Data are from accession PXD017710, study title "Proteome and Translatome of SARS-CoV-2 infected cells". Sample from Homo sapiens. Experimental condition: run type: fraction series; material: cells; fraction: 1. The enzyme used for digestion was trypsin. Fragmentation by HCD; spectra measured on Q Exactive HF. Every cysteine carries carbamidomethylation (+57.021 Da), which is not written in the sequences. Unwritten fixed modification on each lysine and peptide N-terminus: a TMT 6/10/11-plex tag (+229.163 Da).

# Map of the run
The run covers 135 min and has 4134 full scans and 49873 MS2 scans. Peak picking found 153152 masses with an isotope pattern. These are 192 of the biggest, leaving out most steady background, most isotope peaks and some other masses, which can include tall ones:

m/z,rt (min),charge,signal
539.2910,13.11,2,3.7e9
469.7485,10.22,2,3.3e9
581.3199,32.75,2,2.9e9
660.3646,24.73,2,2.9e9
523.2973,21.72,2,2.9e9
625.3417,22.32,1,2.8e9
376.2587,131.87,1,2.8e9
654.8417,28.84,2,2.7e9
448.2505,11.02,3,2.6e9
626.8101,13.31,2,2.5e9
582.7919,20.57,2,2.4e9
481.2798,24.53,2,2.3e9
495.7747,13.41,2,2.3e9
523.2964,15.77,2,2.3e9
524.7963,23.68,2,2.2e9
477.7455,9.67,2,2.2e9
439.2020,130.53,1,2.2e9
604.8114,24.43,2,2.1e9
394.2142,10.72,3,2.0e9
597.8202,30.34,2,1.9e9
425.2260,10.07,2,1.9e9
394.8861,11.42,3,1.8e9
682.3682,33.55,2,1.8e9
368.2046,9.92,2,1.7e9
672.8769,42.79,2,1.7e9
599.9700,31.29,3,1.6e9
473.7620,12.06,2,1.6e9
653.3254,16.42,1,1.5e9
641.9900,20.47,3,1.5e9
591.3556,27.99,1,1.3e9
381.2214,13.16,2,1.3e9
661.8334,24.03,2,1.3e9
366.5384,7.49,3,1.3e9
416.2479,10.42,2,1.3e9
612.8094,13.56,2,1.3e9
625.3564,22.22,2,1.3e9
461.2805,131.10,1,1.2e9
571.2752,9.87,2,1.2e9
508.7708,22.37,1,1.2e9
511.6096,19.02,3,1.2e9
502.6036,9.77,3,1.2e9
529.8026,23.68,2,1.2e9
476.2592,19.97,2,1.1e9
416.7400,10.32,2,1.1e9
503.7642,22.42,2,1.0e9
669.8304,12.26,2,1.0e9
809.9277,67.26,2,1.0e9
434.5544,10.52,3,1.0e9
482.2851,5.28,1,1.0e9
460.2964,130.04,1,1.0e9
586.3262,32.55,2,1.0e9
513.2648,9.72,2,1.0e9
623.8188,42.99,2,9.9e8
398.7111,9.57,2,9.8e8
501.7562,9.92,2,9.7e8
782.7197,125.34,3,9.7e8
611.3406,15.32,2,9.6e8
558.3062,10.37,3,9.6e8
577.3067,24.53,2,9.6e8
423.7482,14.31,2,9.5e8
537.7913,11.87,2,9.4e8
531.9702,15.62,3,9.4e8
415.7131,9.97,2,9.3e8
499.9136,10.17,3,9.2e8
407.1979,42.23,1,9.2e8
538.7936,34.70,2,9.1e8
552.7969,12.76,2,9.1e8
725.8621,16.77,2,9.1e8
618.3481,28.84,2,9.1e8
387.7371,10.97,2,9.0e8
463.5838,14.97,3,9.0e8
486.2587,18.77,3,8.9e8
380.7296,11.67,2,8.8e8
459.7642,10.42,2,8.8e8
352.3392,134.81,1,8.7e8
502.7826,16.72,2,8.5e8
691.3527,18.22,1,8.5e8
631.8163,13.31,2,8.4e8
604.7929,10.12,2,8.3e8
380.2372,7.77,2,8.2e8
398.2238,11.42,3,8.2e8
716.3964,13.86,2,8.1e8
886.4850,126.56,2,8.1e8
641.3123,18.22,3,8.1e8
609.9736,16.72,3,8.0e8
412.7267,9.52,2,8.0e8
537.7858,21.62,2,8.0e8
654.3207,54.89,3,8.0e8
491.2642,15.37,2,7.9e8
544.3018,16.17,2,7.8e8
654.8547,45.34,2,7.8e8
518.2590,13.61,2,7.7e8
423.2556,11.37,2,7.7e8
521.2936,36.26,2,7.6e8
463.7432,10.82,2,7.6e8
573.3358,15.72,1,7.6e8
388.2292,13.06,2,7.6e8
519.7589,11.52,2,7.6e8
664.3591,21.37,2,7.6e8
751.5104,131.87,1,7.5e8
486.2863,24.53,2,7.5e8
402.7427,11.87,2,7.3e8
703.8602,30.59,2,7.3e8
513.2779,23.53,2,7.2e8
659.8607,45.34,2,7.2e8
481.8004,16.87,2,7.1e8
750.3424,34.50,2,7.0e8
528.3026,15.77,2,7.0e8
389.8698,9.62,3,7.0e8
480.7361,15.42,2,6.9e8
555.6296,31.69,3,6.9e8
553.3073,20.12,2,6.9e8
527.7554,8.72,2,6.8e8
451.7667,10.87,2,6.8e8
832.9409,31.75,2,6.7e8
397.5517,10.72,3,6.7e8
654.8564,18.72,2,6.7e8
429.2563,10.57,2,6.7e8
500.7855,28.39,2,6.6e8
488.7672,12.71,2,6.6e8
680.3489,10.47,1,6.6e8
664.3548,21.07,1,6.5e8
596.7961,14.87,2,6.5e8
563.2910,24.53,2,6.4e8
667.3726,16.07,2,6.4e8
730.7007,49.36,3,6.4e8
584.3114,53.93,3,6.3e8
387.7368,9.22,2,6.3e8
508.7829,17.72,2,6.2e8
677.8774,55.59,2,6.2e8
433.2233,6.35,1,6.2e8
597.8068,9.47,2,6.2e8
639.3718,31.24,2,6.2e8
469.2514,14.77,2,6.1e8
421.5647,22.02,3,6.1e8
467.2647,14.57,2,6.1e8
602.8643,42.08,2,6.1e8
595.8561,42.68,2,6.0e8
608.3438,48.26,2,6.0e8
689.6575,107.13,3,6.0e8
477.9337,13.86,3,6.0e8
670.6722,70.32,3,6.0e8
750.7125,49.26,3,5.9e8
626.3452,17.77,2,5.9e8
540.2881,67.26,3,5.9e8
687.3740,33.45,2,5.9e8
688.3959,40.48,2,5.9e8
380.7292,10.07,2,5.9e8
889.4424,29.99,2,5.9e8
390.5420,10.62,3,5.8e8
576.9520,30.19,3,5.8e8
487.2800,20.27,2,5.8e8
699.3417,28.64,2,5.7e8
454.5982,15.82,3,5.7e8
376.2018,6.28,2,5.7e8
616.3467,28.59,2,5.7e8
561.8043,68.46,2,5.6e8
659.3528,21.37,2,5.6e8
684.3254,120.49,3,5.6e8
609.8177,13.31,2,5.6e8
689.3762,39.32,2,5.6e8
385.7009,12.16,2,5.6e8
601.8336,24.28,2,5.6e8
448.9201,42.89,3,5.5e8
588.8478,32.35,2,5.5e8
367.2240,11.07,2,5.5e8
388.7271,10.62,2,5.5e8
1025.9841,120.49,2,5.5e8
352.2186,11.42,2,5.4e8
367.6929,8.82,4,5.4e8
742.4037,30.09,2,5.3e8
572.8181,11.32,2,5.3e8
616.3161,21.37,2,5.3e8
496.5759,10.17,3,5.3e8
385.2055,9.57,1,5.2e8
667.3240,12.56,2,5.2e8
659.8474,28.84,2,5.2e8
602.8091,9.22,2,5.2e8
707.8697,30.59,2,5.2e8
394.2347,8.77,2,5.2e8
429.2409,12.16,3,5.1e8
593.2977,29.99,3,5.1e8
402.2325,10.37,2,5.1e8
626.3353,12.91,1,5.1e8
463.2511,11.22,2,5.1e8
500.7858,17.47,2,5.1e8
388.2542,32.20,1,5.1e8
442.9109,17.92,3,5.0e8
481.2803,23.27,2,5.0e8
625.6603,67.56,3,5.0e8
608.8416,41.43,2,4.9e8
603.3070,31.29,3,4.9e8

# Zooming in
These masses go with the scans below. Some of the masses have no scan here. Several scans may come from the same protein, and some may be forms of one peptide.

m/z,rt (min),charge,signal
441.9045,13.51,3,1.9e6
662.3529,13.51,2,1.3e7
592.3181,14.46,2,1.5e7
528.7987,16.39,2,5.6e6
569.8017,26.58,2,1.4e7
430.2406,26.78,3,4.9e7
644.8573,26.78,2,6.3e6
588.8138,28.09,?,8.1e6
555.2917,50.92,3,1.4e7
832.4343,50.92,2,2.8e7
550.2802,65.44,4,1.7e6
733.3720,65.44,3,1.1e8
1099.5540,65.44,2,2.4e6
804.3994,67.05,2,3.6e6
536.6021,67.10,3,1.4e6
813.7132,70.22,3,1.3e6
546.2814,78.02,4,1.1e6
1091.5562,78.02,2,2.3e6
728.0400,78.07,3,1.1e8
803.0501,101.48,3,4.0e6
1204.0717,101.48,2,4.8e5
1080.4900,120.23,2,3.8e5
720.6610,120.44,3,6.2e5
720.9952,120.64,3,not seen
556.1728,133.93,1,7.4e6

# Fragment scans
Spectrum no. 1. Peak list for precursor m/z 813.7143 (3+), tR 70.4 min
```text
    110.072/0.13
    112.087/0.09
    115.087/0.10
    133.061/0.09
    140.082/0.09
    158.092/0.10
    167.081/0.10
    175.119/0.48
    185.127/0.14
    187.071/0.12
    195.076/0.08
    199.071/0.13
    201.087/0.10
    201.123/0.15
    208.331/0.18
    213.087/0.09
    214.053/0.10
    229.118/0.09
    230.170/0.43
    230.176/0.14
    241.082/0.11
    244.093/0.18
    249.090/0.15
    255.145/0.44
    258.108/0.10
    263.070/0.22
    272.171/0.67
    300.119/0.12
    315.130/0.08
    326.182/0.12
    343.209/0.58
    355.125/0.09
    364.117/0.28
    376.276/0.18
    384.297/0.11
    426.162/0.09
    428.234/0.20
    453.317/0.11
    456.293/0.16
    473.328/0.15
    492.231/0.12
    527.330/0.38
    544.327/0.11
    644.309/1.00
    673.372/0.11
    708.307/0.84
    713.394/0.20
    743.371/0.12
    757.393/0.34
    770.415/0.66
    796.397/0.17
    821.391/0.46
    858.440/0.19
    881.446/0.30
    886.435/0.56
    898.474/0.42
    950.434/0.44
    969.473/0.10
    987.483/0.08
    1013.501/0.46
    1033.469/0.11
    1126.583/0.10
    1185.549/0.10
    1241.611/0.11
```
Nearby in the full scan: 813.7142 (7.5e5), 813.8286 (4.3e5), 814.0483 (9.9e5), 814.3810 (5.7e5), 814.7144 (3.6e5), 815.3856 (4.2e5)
Best candidate: M[Oxidation]DTDLETM[Oxidation]DLDQGGEALAPR
Estimated confidence: firm
From: U5 small nuclear ribonucleoprotein 200 kDa helicase (SNRNP200, O75643)
Peak labels:
imm(R-NH3): 112.09
y1-NH3: 158.09
y1: 175.12
internal-AL: 185.13
internal-GE: 187.07
internal-EA: 201.09
internal-DL-CO: 201.12
internal-DL: 229.12
intact tag: 230.17
internal-DQ: 244.09
internal-TM[Oxidation]: 249.09
y2-NH3: 255.15
internal-GEA: 258.11
internal-M[Oxidation]D: 263.07
y2: 272.17
internal-GGEA: 315.13
y3-NH3: 326.18
y3: 343.21
internal-TM[Oxidation]D: 364.12
b2-CH4SO: 428.23
y4: 456.29
b2: 492.23
y5: 527.33
b4-CH4SO: 644.31
b4: 708.31
y7: 713.39
b5-CH4SO: 757.39
y8: 770.42
b5: 821.39
y9-NH3: 881.45
b6-CH4SO: 886.44
y9: 898.47
b6: 950.43
b7-CH4SO: 987.48
y10: 1013.50
b7-H2O: 1033.47
y11: 1126.58
y12: 1241.61

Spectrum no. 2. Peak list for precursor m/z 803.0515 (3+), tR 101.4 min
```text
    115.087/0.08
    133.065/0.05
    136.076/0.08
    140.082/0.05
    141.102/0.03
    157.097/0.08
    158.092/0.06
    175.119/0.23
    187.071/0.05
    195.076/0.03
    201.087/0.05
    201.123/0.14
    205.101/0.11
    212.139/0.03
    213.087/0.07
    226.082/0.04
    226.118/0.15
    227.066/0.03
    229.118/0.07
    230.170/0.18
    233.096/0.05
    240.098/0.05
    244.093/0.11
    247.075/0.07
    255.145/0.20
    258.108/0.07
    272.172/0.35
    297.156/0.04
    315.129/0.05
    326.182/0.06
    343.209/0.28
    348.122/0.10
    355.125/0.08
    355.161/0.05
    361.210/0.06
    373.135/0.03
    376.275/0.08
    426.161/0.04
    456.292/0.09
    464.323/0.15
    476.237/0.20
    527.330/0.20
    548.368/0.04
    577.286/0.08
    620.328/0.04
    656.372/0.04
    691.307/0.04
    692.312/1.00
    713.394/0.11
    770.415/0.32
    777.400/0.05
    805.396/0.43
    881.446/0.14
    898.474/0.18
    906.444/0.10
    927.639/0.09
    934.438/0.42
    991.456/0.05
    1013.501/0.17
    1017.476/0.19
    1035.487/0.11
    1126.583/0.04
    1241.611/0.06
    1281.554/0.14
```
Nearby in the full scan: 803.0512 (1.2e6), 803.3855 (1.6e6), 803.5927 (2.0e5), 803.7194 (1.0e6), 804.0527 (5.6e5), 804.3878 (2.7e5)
Against scan 1, the neutral mass is about 31.99 Da lighter. Recurring here: scan 1's y4, y5, y7, y8, y9, y10, y11 and y12.
Best candidate: MDTDLETMDLDQGGEALAPR
Estimated confidence: firm
From: U5 small nuclear ribonucleoprotein 200 kDa helicase (SNRNP200, O75643)
Peak labels:
y1-NH3: 158.09
y1: 175.12
internal-GE: 187.07
internal-EA: 201.09
internal-DL-CO: 201.12
internal-TM-CO: 205.10
internal-DL: 229.12
intact tag: 230.17
internal-TM: 233.10
internal-GEA-H2O: 240.10
internal-DQ: 244.09
internal-MD: 247.08
y2-NH3: 255.15
internal-GEA: 258.11
y2: 272.17
internal-GGEA: 315.13
y3-NH3: 326.18
y3: 343.21
internal-TMD: 348.12
b1: 361.21
y4: 456.29
b2: 476.24
y5: 527.33
b3: 577.29
y6: 656.37
b4: 692.31
y7: 713.39
y8: 770.42
a5: 777.40
b5: 805.40
y9-NH3: 881.45
y9: 898.47
a6: 906.44
b6: 934.44
y10: 1013.50
b7-H2O: 1017.48
b7: 1035.49
y11: 1126.58
y12: 1241.61
b9: 1281.55

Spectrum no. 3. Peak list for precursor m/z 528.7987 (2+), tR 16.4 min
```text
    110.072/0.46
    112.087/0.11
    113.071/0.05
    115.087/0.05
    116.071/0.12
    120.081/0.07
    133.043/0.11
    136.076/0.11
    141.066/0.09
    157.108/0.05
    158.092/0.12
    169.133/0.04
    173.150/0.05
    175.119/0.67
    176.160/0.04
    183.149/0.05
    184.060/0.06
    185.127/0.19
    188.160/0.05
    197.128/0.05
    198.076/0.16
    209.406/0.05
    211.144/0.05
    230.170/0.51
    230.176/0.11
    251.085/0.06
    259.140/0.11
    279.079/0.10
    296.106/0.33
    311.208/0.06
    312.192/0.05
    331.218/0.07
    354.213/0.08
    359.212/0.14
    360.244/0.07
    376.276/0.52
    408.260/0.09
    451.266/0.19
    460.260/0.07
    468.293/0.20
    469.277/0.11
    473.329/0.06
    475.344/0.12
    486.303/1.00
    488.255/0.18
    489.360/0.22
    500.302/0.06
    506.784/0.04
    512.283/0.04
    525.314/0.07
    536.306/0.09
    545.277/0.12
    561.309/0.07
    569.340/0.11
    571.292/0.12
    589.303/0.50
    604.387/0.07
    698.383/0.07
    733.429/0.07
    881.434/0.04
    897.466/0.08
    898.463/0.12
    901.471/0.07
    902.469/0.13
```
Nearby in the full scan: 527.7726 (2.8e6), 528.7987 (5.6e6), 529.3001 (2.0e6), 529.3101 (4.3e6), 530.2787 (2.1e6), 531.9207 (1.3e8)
Best candidate: EETPPVR
Estimated confidence: firm
From: Bridge-like lipid transfer protein family member 3B (BLTP3B, A0JNW5)
Peak labels:
imm(R-NH3): 112.09
y1-H2O: 157.11
y1-NH3: 158.09
y1: 175.12
intact tag: 230.17
a1: 331.22
y3-NH3: 354.21
b1: 359.21
y4-NH3: 451.27
a2: 460.26
y4: 468.29
b2: 488.26
a3: 561.31
y5: 569.34
b3-H2O: 571.29
b3: 589.30
y6: 698.38

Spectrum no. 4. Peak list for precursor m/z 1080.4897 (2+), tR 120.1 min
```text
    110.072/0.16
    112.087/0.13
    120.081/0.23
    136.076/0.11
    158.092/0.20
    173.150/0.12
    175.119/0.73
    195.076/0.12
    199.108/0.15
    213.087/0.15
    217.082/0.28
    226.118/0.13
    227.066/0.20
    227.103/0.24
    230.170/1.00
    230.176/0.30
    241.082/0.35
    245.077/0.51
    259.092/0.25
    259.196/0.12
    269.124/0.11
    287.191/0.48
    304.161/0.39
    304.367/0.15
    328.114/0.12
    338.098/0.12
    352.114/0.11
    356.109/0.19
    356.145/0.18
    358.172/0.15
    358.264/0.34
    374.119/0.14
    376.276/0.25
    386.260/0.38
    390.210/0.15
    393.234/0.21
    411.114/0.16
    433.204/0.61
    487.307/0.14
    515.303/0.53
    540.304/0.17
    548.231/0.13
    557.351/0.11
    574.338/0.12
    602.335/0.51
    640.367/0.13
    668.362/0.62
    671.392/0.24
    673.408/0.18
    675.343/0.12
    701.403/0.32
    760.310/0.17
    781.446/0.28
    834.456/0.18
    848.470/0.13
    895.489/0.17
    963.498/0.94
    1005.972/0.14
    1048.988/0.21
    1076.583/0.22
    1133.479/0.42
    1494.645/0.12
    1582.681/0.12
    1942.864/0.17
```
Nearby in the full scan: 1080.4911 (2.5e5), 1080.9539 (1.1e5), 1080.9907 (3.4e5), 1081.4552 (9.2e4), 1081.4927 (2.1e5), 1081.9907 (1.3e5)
Best candidate: GVESVFDIM[Oxidation]EMEDEER
Estimated confidence: fair
Close rivals: GVESVFDIMEM[Oxidation]EDEER, speculative
Positional isomers that this scan does not fully resolve.
From: U5 small nuclear ribonucleoprotein 200 kDa helicase (SNRNP200, O75643)
Peak labels for the leading candidate:
imm(R-NH3): 112.09
imm(F): 120.08
y1-NH3: 158.09
y1: 175.12
intact tag: 230.17
a1: 259.20
b1: 287.19
y2: 304.16
internal-EDE-H2O: 356.11
a2: 358.26
internal-EDE: 374.12
b2: 386.26
y3: 433.20
a3: 487.31
b3: 515.30
y4: 548.23
a4: 574.34
b4: 602.34
a5: 673.41
b5: 701.40
b6: 848.47
b7: 963.50
b8: 1076.58
y9-CH4SO: 1133.48
y12-CH4SO: 1494.65

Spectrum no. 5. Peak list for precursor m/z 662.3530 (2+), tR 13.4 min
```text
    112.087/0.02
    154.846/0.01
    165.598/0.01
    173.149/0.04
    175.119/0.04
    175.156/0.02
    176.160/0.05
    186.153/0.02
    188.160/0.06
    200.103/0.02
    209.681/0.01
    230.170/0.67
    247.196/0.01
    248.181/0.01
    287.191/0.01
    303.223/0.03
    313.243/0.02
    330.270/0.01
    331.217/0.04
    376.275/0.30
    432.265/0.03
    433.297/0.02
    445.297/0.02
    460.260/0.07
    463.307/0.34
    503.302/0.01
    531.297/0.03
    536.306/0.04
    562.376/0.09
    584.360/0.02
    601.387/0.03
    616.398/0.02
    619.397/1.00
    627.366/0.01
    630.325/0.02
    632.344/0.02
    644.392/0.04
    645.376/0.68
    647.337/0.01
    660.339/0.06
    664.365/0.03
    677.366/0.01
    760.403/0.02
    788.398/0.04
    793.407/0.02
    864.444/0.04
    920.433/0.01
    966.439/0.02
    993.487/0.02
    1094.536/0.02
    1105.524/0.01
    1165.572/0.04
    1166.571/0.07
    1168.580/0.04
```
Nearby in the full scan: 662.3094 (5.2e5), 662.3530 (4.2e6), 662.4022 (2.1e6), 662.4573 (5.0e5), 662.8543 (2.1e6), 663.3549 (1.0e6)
Best candidate: TEAEQCK
Estimated confidence: firm
From: U5 small nuclear ribonucleoprotein 200 kDa helicase (SNRNP200, O75643)
Peak labels:
intact tag: 230.17
a1: 303.22
b1: 331.22
y1: 376.28
a2: 432.27
b2: 460.26
a3: 503.30
b3: 531.30
y2: 536.31
a4: 632.34
y3-NH3: 647.34
b4: 660.34
y3: 664.37
a5: 760.40
b5: 788.40
y4: 793.41
y5: 864.44
y6: 993.49

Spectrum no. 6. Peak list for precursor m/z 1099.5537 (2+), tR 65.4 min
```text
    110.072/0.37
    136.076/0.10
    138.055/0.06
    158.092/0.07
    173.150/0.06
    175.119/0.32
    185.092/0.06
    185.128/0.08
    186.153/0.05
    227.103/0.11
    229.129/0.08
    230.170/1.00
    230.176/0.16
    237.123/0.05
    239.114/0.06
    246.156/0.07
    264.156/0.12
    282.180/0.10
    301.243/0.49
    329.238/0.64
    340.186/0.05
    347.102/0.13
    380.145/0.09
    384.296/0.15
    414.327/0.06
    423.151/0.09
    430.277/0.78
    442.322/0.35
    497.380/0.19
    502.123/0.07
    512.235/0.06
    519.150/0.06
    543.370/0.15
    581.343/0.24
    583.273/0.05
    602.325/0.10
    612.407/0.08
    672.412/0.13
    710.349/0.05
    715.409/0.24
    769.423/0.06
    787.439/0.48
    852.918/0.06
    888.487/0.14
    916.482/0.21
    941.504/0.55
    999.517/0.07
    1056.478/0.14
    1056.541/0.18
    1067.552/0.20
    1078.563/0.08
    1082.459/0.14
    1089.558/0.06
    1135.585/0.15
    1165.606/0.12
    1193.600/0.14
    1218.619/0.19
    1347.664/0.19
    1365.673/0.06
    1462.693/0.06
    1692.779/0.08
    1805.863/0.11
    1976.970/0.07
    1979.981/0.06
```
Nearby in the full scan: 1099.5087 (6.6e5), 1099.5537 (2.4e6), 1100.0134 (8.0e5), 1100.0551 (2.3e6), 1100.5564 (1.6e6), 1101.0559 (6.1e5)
Best candidate: VLTEDEM[Oxidation]GHPEIGDAIAR
Estimated confidence: firm
From: Farnesyl pyrophosphate synthase (FDPS, P14324)
Peak labels:
imm(H): 110.07
y1-NH3: 158.09
y1: 175.12
internal-AI: 185.13
internal-PE: 227.10
y2-NH3: 229.13
intact tag: 230.17
y2: 246.16
a1: 301.24
b1: 329.24
internal-PEI: 340.19
a2: 414.33
y4: 430.28
b2: 442.32
internal-PEIGD: 512.24
b3: 543.37
internal-PEIGDA: 583.27
y6: 602.33
b4: 672.41
y7: 715.41
b5-H2O: 769.42
b5: 787.44
a6: 888.49
b6: 916.48
y9: 941.50
b7-CH4SO: 999.52
b8-CH4SO: 1056.54
precursor-CH4SO(2+): 1067.55
y10: 1078.56
y11: 1135.59
b9-CH4SO: 1193.60
y12-CH4SO: 1218.62
y13-CH4SO: 1347.66
y14-CH4SO: 1462.69
y16-CH4SO: 1692.78
y17-CH4SO: 1805.86

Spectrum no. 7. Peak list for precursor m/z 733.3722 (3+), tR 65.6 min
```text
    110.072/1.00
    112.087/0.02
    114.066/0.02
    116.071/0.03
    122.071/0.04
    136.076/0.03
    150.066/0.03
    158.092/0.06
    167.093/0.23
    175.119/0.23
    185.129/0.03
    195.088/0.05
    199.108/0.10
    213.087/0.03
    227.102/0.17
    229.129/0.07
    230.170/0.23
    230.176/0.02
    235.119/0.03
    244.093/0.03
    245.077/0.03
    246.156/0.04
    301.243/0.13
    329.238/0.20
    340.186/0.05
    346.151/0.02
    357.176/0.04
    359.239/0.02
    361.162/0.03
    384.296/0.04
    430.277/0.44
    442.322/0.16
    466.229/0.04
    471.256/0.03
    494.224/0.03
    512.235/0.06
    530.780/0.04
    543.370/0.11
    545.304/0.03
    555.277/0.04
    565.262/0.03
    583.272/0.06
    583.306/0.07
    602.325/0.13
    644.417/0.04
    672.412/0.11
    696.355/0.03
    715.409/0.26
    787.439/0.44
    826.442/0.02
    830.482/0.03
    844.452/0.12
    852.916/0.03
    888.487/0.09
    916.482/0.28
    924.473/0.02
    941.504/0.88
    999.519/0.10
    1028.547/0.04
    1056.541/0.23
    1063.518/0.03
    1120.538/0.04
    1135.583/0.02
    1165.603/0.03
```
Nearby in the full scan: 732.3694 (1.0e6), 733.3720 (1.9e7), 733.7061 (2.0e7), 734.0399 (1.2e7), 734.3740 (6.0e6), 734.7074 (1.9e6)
The same neutral mass as scan 6, in a different charge state and at about the same time. The peaks in common include scan 6's b6, y1, y2, y4, y6, y7, y9 and y11.
Best candidate: VLTEDEM[Oxidation]GHPEIGDAIAR
Estimated confidence: firm
From: Farnesyl pyrophosphate synthase (FDPS, P14324)
Peak labels:
imm(H): 110.07
imm(R-NH3): 112.09
y1-NH3: 158.09
internal-GH-CO: 167.09
y1: 175.12
internal-AI: 185.13
internal-GH: 195.09
internal-PE-CO: 199.11
internal-PE: 227.10
y2-NH3: 229.13
intact tag: 230.17
internal-HP: 235.12
internal-GDA: 244.09
internal-ED: 245.08
y2: 246.16
a1: 301.24
b1: 329.24
internal-PEI: 340.19
internal-IGDA: 357.18
y3: 359.24
y4: 430.28
b2: 442.32
y9(2+): 471.26
internal-PEIGD: 512.24
y10-H2O(2+): 530.78
b3: 543.37
y5: 545.30
internal-PEIGDA: 583.27
y6: 602.33
a4: 644.42
b4: 672.41
y7: 715.41
b5: 787.44
y8-H2O: 826.44
y8: 844.45
a6: 888.49
b6: 916.48
y9-NH3: 924.47
y9: 941.50
b7-CH4SO: 999.52
b8-CH4SO: 1056.54
b7: 1063.52
b8: 1120.54
y11: 1135.58

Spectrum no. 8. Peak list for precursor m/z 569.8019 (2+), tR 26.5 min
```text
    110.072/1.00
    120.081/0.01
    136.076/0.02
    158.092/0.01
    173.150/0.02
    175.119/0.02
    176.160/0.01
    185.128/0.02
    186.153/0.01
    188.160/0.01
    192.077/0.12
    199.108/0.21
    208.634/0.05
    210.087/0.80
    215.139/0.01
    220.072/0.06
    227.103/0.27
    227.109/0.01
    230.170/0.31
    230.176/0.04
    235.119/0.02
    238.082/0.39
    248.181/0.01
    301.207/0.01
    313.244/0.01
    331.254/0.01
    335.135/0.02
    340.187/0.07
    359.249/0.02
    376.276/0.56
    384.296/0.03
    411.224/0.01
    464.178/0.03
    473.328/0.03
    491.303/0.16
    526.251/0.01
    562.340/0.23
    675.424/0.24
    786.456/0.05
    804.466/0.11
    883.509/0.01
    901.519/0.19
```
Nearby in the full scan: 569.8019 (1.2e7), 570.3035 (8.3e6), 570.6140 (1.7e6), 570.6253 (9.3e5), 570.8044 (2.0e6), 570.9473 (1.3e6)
Best candidate: not identified

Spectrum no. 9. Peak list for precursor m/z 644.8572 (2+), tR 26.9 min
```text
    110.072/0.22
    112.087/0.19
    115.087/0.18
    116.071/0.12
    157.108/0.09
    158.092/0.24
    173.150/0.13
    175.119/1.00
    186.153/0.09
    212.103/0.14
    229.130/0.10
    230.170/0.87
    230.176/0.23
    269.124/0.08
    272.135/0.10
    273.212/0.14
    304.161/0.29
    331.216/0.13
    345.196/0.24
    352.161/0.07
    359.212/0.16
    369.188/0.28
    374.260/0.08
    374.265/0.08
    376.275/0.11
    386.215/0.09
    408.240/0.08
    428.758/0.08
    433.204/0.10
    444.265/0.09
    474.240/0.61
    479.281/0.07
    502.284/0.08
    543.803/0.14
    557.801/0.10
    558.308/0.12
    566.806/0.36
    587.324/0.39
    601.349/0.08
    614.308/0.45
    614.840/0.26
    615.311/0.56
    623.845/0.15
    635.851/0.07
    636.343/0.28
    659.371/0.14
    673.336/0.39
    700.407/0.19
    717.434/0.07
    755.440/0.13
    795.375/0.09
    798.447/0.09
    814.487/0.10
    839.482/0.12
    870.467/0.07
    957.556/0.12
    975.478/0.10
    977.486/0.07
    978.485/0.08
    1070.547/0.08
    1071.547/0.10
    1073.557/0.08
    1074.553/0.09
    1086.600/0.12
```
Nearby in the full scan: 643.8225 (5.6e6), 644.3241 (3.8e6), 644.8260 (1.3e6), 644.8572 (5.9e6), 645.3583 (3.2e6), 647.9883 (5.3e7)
Best candidate: EDLIREER
Estimated confidence: firm
From: U5 small nuclear ribonucleoprotein 200 kDa helicase (SNRNP200, O75643)
Peak labels:
imm(R-NH3): 112.09
y1-H2O: 157.11
y1-NH3: 158.09
y1: 175.12
intact tag: 230.17
y2: 304.16
a1: 331.22
b1: 359.21
y6(2+): 408.24
b5(2+): 428.76
y3: 433.20
b2: 474.24
b7(2+): 557.80
b3: 587.32
precursor-H2O(2+): 635.85
precursor-NH3(2+): 636.34
b4: 700.41
y6-NH3: 798.45
b5-NH3: 839.48
Probable co-eluting peptide: DVNDPMPNR/2 at m/z 643.82, with y3 386.22, b2 444.27, b3 558.31, y5 614.31, b4 673.34

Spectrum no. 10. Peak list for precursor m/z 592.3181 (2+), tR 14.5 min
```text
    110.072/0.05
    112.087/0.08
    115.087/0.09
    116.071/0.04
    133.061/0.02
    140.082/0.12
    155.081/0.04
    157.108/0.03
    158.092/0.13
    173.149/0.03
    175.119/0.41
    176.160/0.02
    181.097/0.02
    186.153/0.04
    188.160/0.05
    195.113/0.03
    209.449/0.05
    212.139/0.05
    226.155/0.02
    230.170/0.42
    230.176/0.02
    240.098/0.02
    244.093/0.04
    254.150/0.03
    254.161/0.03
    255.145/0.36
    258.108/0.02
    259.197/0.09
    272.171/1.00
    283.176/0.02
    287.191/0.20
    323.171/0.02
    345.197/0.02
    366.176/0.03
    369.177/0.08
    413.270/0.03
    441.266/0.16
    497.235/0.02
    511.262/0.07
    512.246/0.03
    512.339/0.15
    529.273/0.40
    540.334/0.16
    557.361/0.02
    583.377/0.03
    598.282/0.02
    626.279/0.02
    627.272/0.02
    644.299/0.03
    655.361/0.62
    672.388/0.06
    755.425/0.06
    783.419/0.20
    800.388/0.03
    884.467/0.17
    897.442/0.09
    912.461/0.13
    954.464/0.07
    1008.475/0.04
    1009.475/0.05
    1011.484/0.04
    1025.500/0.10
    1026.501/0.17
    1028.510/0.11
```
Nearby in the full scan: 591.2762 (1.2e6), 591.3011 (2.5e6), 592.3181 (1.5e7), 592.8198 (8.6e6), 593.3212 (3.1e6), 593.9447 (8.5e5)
Best candidate: GPGVDQEPR
Estimated confidence: firm
From: Desmocollin-2 (DSC2, Q02487)
Peak labels:
imm(R-NH3): 112.09
internal-PG: 155.08
y1-H2O: 157.11
y1-NH3: 158.09
y1: 175.12
intact tag: 230.17
internal-QE-H2O: 240.10
internal-DQ: 244.09
internal-PGV: 254.15
y2-H2O: 254.16
y2-NH3: 255.15
internal-QE: 258.11
a1: 259.20
y2: 272.17
b1: 287.19
internal-PGVD: 369.18
a3: 413.27
b3: 441.27
internal-PGVDQ: 497.24
y4-H2O: 511.26
y4-NH3: 512.25
a4: 512.34
y4: 529.27
b4: 540.33
internal-PGVDQE: 626.28
y5-NH3: 627.27
y5: 644.30
b5: 655.36
a6: 755.43
b6: 783.42
y7: 800.39
a7: 884.47
y8: 897.44
b7: 912.46

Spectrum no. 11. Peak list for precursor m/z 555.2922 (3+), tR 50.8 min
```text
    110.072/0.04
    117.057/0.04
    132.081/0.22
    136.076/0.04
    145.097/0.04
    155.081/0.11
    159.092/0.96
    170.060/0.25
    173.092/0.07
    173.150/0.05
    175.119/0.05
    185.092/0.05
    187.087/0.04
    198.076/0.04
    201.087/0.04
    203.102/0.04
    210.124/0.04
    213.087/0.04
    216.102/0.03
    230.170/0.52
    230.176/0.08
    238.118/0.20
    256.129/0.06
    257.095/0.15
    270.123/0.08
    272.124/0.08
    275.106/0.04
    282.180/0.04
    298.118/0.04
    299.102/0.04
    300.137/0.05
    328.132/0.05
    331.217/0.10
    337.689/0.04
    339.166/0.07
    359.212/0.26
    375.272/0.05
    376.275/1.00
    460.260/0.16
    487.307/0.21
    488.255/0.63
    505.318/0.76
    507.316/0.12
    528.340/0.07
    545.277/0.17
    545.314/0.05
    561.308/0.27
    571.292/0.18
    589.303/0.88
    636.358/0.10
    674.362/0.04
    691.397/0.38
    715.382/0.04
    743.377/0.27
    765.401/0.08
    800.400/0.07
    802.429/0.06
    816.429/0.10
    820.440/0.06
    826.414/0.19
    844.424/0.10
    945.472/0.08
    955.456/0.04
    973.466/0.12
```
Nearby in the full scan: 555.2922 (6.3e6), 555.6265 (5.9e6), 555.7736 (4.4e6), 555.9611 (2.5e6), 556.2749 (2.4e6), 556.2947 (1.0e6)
Best candidate: EETPGTEWEK
Estimated confidence: firm
From: Clathrin light chain B (CLTB, P09497)
Peak labels:
internal-PG: 155.08
imm(W): 159.09
intact tag: 230.17
internal-TPG-H2O: 238.12
internal-TPG: 256.13
a1: 331.22
y3-NH3(2+): 337.69
b1: 359.21
y1: 376.28
a2: 460.26
y2-H2O: 487.31
b2: 488.26
y2: 505.32
a3: 561.31
b3-H2O: 571.29
b3: 589.30
y3: 691.40
a5: 715.38
b5: 743.38
y4-H2O: 802.43
a6: 816.43
y4: 820.44
b6-H2O: 826.41
b6: 844.42
a7: 945.47
b7-H2O: 955.46
b7: 973.47

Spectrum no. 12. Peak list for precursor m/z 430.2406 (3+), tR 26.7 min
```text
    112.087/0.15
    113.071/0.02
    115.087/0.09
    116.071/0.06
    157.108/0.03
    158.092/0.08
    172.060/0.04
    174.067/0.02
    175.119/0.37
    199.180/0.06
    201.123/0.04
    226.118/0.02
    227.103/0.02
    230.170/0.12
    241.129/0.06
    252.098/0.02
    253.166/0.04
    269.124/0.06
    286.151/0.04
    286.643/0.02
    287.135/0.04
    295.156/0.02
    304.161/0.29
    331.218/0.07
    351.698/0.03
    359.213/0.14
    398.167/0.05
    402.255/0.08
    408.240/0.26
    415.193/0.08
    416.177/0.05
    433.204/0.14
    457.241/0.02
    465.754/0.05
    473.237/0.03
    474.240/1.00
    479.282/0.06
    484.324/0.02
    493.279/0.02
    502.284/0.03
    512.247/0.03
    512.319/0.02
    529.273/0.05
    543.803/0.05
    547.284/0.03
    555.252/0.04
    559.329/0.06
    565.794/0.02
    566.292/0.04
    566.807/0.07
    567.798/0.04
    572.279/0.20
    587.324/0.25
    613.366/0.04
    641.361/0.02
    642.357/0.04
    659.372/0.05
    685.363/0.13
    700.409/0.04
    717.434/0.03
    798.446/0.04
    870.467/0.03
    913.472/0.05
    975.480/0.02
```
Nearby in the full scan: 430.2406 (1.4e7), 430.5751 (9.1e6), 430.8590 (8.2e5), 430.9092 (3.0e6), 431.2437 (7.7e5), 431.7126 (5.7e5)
Same neutral mass as scan 9, in a different charge state and at about the same time. Recurring here: that scan's b1, b2, b3, b4, y1, y2, y3 and y6(2+).
Best candidate: EDLIREER
Estimated confidence: firm
From: U5 small nuclear ribonucleoprotein 200 kDa helicase (SNRNP200, O75643)
Peak labels:
imm(R-NH3): 112.09
y1-H2O: 157.11
y1-NH3: 158.09
y1: 175.12
intact tag: 230.17
y2-H2O: 286.15
y4-NH3(2+): 286.64
y2-NH3: 287.14
y4(2+): 295.16
y2: 304.16
a1: 331.22
y5(2+): 351.70
b1: 359.21
y6(2+): 408.24
y3-H2O: 415.19
y3-NH3: 416.18
y3: 433.20
y7-NH3(2+): 457.24
y7(2+): 465.75
b2: 474.24
b6(2+): 493.28
internal-LIRE: 512.32
a3: 559.33
y4-NH3: 572.28
b3: 587.32
y5-NH3: 685.36
b4: 700.41
y6-NH3: 798.45
y7-NH3: 913.47

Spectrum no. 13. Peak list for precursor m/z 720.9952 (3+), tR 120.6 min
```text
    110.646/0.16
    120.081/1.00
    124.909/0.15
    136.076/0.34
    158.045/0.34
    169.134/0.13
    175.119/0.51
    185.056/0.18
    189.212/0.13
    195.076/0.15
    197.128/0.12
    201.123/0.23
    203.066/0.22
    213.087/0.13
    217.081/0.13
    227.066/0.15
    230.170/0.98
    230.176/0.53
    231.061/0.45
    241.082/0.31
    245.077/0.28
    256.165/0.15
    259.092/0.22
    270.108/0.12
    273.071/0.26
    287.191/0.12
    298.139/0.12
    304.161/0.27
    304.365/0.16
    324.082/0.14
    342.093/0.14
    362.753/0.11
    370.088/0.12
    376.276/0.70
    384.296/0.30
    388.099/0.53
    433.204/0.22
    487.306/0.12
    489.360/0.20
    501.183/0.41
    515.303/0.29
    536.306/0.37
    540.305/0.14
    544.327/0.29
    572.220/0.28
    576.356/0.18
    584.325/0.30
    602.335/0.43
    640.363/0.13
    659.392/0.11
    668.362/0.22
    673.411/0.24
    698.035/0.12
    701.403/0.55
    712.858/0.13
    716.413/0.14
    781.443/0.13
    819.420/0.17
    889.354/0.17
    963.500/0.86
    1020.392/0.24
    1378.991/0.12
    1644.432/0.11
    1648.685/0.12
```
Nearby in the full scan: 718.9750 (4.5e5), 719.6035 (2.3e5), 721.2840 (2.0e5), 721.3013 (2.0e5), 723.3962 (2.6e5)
Best candidate: GVESVFDIM[Oxidation]EMEDEER as its M+1 isotope
Estimated confidence: tentative
Close rivals: GVESVFDIMEM[Oxidation]EDEER as its M+1 isotope, tentative
Positional isomers that this scan does not fully resolve.
From: U5 small nuclear ribonucleoprotein 200 kDa helicase (SNRNP200, O75643)
Peak labels for the leading candidate:
imm(F): 120.08
y1: 175.12
intact tag: 230.17
b1: 287.19
y2: 304.16
y3: 433.20
a3: 487.31
b3: 515.30
b4-H2O: 584.33
b4: 602.34
a5: 673.41
b5: 701.40
b7: 963.50
y8-CH4SO: 1020.39

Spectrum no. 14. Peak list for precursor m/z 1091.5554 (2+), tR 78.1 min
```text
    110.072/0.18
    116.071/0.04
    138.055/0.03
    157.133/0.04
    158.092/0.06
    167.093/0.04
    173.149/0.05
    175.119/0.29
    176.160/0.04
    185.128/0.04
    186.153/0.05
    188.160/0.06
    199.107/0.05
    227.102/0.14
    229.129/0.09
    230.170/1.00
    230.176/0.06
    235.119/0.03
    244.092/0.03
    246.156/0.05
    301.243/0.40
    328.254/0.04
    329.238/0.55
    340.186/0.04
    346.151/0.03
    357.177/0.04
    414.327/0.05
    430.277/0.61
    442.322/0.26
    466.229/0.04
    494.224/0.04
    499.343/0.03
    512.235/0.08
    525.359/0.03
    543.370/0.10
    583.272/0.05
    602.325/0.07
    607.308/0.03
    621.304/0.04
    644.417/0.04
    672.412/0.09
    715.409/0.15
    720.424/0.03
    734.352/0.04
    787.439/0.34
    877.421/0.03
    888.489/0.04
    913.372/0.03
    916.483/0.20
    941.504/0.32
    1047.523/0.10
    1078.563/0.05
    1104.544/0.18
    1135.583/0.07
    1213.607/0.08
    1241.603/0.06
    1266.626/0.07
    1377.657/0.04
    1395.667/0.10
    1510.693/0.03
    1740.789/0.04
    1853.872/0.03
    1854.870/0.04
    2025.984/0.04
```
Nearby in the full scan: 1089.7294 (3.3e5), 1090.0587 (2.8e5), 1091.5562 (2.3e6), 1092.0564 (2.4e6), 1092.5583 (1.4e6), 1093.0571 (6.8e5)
Relative to scan 6, this peptide measures about 16.00 Da lighter. The peaks in common include that scan's y1, y2, y4, y6, y7, y9, y10 and y11.
Best candidate: VLTEDEMGHPEIGDAIAR
Estimated confidence: firm
From: Farnesyl pyrophosphate synthase (FDPS, P14324)
Peak labels:
imm(H): 110.07
internal-AI-CO: 157.13
y1-NH3: 158.09
y1: 175.12
internal-AI: 185.13
internal-PE-CO: 199.11
internal-PE: 227.10
y2-NH3: 229.13
intact tag: 230.17
internal-HP: 235.12
internal-GDA: 244.09
y2: 246.16
a1: 301.24
b1: 329.24
internal-PEI: 340.19
internal-IGDA: 357.18
a2: 414.33
y4: 430.28
b2: 442.32
internal-PEIGD: 512.24
b3-H2O: 525.36
b3: 543.37
internal-PEIGDA: 583.27
y6: 602.33
b9(2+): 621.30
a4: 644.42
b4: 672.41
y7: 715.41
b11(2+): 734.35
b5: 787.44
a6: 888.49
b6: 916.48
y9: 941.50
b7: 1047.52
y10: 1078.56
b8: 1104.54
y11: 1135.58
a9: 1213.61
b9: 1241.60
y12: 1266.63
y13-H2O: 1377.66
y13: 1395.67
y14: 1510.69
y16: 1740.79
y17: 1853.87
y17 13C: 1854.87

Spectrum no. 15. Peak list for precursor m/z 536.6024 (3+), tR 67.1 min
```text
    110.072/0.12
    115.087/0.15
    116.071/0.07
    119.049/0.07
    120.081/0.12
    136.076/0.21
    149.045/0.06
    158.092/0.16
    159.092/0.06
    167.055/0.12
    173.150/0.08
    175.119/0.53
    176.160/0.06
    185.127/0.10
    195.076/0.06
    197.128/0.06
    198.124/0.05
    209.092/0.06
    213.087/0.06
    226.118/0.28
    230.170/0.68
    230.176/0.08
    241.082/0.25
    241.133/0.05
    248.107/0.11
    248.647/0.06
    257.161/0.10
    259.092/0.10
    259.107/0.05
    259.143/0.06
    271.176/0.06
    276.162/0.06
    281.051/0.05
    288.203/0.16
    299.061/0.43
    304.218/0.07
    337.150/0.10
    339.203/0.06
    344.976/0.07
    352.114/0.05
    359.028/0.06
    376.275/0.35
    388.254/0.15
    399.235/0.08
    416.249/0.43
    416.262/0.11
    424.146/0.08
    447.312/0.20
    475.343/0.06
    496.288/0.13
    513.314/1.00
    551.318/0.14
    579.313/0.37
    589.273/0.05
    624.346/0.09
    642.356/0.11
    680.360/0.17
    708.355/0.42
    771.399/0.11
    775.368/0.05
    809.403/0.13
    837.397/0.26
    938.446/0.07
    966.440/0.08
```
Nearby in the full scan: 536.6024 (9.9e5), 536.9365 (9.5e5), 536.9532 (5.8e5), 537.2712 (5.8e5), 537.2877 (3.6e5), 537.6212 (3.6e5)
Best candidate: WYEEEEPQLR
Estimated confidence: firm
From: Nucleoside diphosphate kinase 6 (NME6, O75414)
Peak labels:
imm(Y): 136.08
y1-NH3: 158.09
imm(W): 159.09
y1: 175.12
internal-PQ-CO: 198.12
internal-PQ: 226.12
intact tag: 230.17
internal-EE-H2O: 241.08
y4-NH3(2+): 248.65
y4(2+): 257.16
internal-EE: 259.09
y2-NH3: 271.18
y2: 288.20
internal-PQL: 339.20
a1: 388.25
y3-NH3: 399.24
b1: 416.25
y3: 416.26
y4-NH3: 496.29
y4: 513.31
a2: 551.32
b2: 579.31
y5-H2O: 624.35
y5: 642.36
a3: 680.36
b3: 708.36
y6: 771.40
a4: 809.40
b4: 837.40
a5: 938.45
b5: 966.44

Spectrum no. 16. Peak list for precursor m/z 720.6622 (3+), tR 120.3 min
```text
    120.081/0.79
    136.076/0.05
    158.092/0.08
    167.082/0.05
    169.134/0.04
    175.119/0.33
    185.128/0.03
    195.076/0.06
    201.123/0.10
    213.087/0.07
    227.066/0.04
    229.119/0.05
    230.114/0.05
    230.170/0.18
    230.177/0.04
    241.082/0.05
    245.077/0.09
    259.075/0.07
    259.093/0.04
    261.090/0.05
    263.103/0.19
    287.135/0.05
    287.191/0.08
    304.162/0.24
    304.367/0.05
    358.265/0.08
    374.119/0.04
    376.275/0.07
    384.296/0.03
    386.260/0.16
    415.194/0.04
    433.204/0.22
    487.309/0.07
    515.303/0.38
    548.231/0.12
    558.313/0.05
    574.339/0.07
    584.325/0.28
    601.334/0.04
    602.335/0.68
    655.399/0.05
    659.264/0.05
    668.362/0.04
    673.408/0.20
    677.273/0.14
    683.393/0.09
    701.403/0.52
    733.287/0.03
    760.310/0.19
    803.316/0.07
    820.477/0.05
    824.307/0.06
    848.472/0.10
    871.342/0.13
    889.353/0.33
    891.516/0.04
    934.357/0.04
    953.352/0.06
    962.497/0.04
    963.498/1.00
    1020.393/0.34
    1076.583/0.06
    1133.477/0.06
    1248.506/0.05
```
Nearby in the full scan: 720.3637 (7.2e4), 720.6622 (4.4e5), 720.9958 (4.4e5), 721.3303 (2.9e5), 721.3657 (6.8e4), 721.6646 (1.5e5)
Best candidate: GVESVFDIMEM[Oxidation]EDEER
Estimated confidence: firm
From: U5 small nuclear ribonucleoprotein 200 kDa helicase (SNRNP200, O75643)
Peak labels:
imm(F): 120.08
y1-NH3: 158.09
y1: 175.12
internal-VE-CO: 201.12
internal-ED-H2O: 227.07
internal-VE: 229.12
intact tag: 230.17
internal-EE-H2O: 241.08
internal-ED: 245.08
internal-EE: 259.09
internal-ME: 261.09
internal-FD: 263.10
y2-NH3: 287.14
b1: 287.19
y2: 304.16
a2: 358.27
internal-EDE: 374.12
b2: 386.26
y3-H2O: 415.19
y3: 433.20
a3: 487.31
b3: 515.30
y4: 548.23
a4: 574.34
b4-H2O: 584.33
b4: 602.34
y5-H2O: 659.26
a5: 673.41
y5: 677.27
b5-H2O: 683.39
b5: 701.40
y6-CH4SO: 760.31
a6: 820.48
y6: 824.31
b6: 848.47
y7-CH4SO: 889.35
y7: 953.35
b7: 963.50
y8-CH4SO: 1020.39
b8: 1076.58
y9-CH4SO: 1133.48
y10-CH4SO: 1248.51

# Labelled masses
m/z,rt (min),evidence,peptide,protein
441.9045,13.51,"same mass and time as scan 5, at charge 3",TEAEQCK,SNRNP200
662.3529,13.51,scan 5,TEAEQCK,SNRNP200
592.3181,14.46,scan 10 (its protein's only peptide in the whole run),GPGVDQEPR,DSC2 (rests on one peptide)
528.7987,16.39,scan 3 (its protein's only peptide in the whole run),EETPPVR,BLTP3B (rests on one peptide)
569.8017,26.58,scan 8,no label,-
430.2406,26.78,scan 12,EDLIREER,SNRNP200
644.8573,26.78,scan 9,EDLIREER,SNRNP200
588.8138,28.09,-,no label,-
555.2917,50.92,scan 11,EETPGTEWEK,CLTB
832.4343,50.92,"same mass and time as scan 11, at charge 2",EETPGTEWEK,CLTB
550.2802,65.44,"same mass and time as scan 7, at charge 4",VLTEDEM[Oxidation]GHPEIGDAIAR,FDPS
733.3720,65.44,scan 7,VLTEDEM[Oxidation]GHPEIGDAIAR,FDPS
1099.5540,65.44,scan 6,VLTEDEM[Oxidation]GHPEIGDAIAR,FDPS
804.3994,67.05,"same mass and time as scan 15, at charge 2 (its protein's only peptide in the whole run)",WYEEEEPQLR,NME6 (rests on one peptide)
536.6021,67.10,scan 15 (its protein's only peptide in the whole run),WYEEEEPQLR,NME6 (rests on one peptide)
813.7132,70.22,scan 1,M[Oxidation]DTDLETM[Oxidation]DLDQGGEALAPR,SNRNP200
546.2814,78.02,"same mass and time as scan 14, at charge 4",VLTEDEMGHPEIGDAIAR,FDPS
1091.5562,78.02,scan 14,VLTEDEMGHPEIGDAIAR,FDPS
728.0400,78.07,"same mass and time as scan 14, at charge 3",VLTEDEMGHPEIGDAIAR,FDPS
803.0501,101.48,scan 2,MDTDLETMDLDQGGEALAPR,SNRNP200
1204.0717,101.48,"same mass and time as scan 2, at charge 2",MDTDLETMDLDQGGEALAPR,SNRNP200
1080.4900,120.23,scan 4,GVESVFDIM[Oxidation]EMEDEER (site uncertain),SNRNP200
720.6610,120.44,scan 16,GVESVFDIMEM[Oxidation]EDEER,SNRNP200
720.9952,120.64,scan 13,GVESVFDIM[Oxidation]EMEDEER as its M+1 isotope (site uncertain),SNRNP200
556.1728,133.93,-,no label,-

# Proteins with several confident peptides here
- Scans 1, 2, 4, 5, 9, 12, 13 and 16: 4 peptides of U5 small nuclear ribonucleoprotein 200 kDa helicase (SNRNP200, O75643). These scans cover residues 369-376, 387-406, 764-770 and 1978-1993 of its 2136 residues.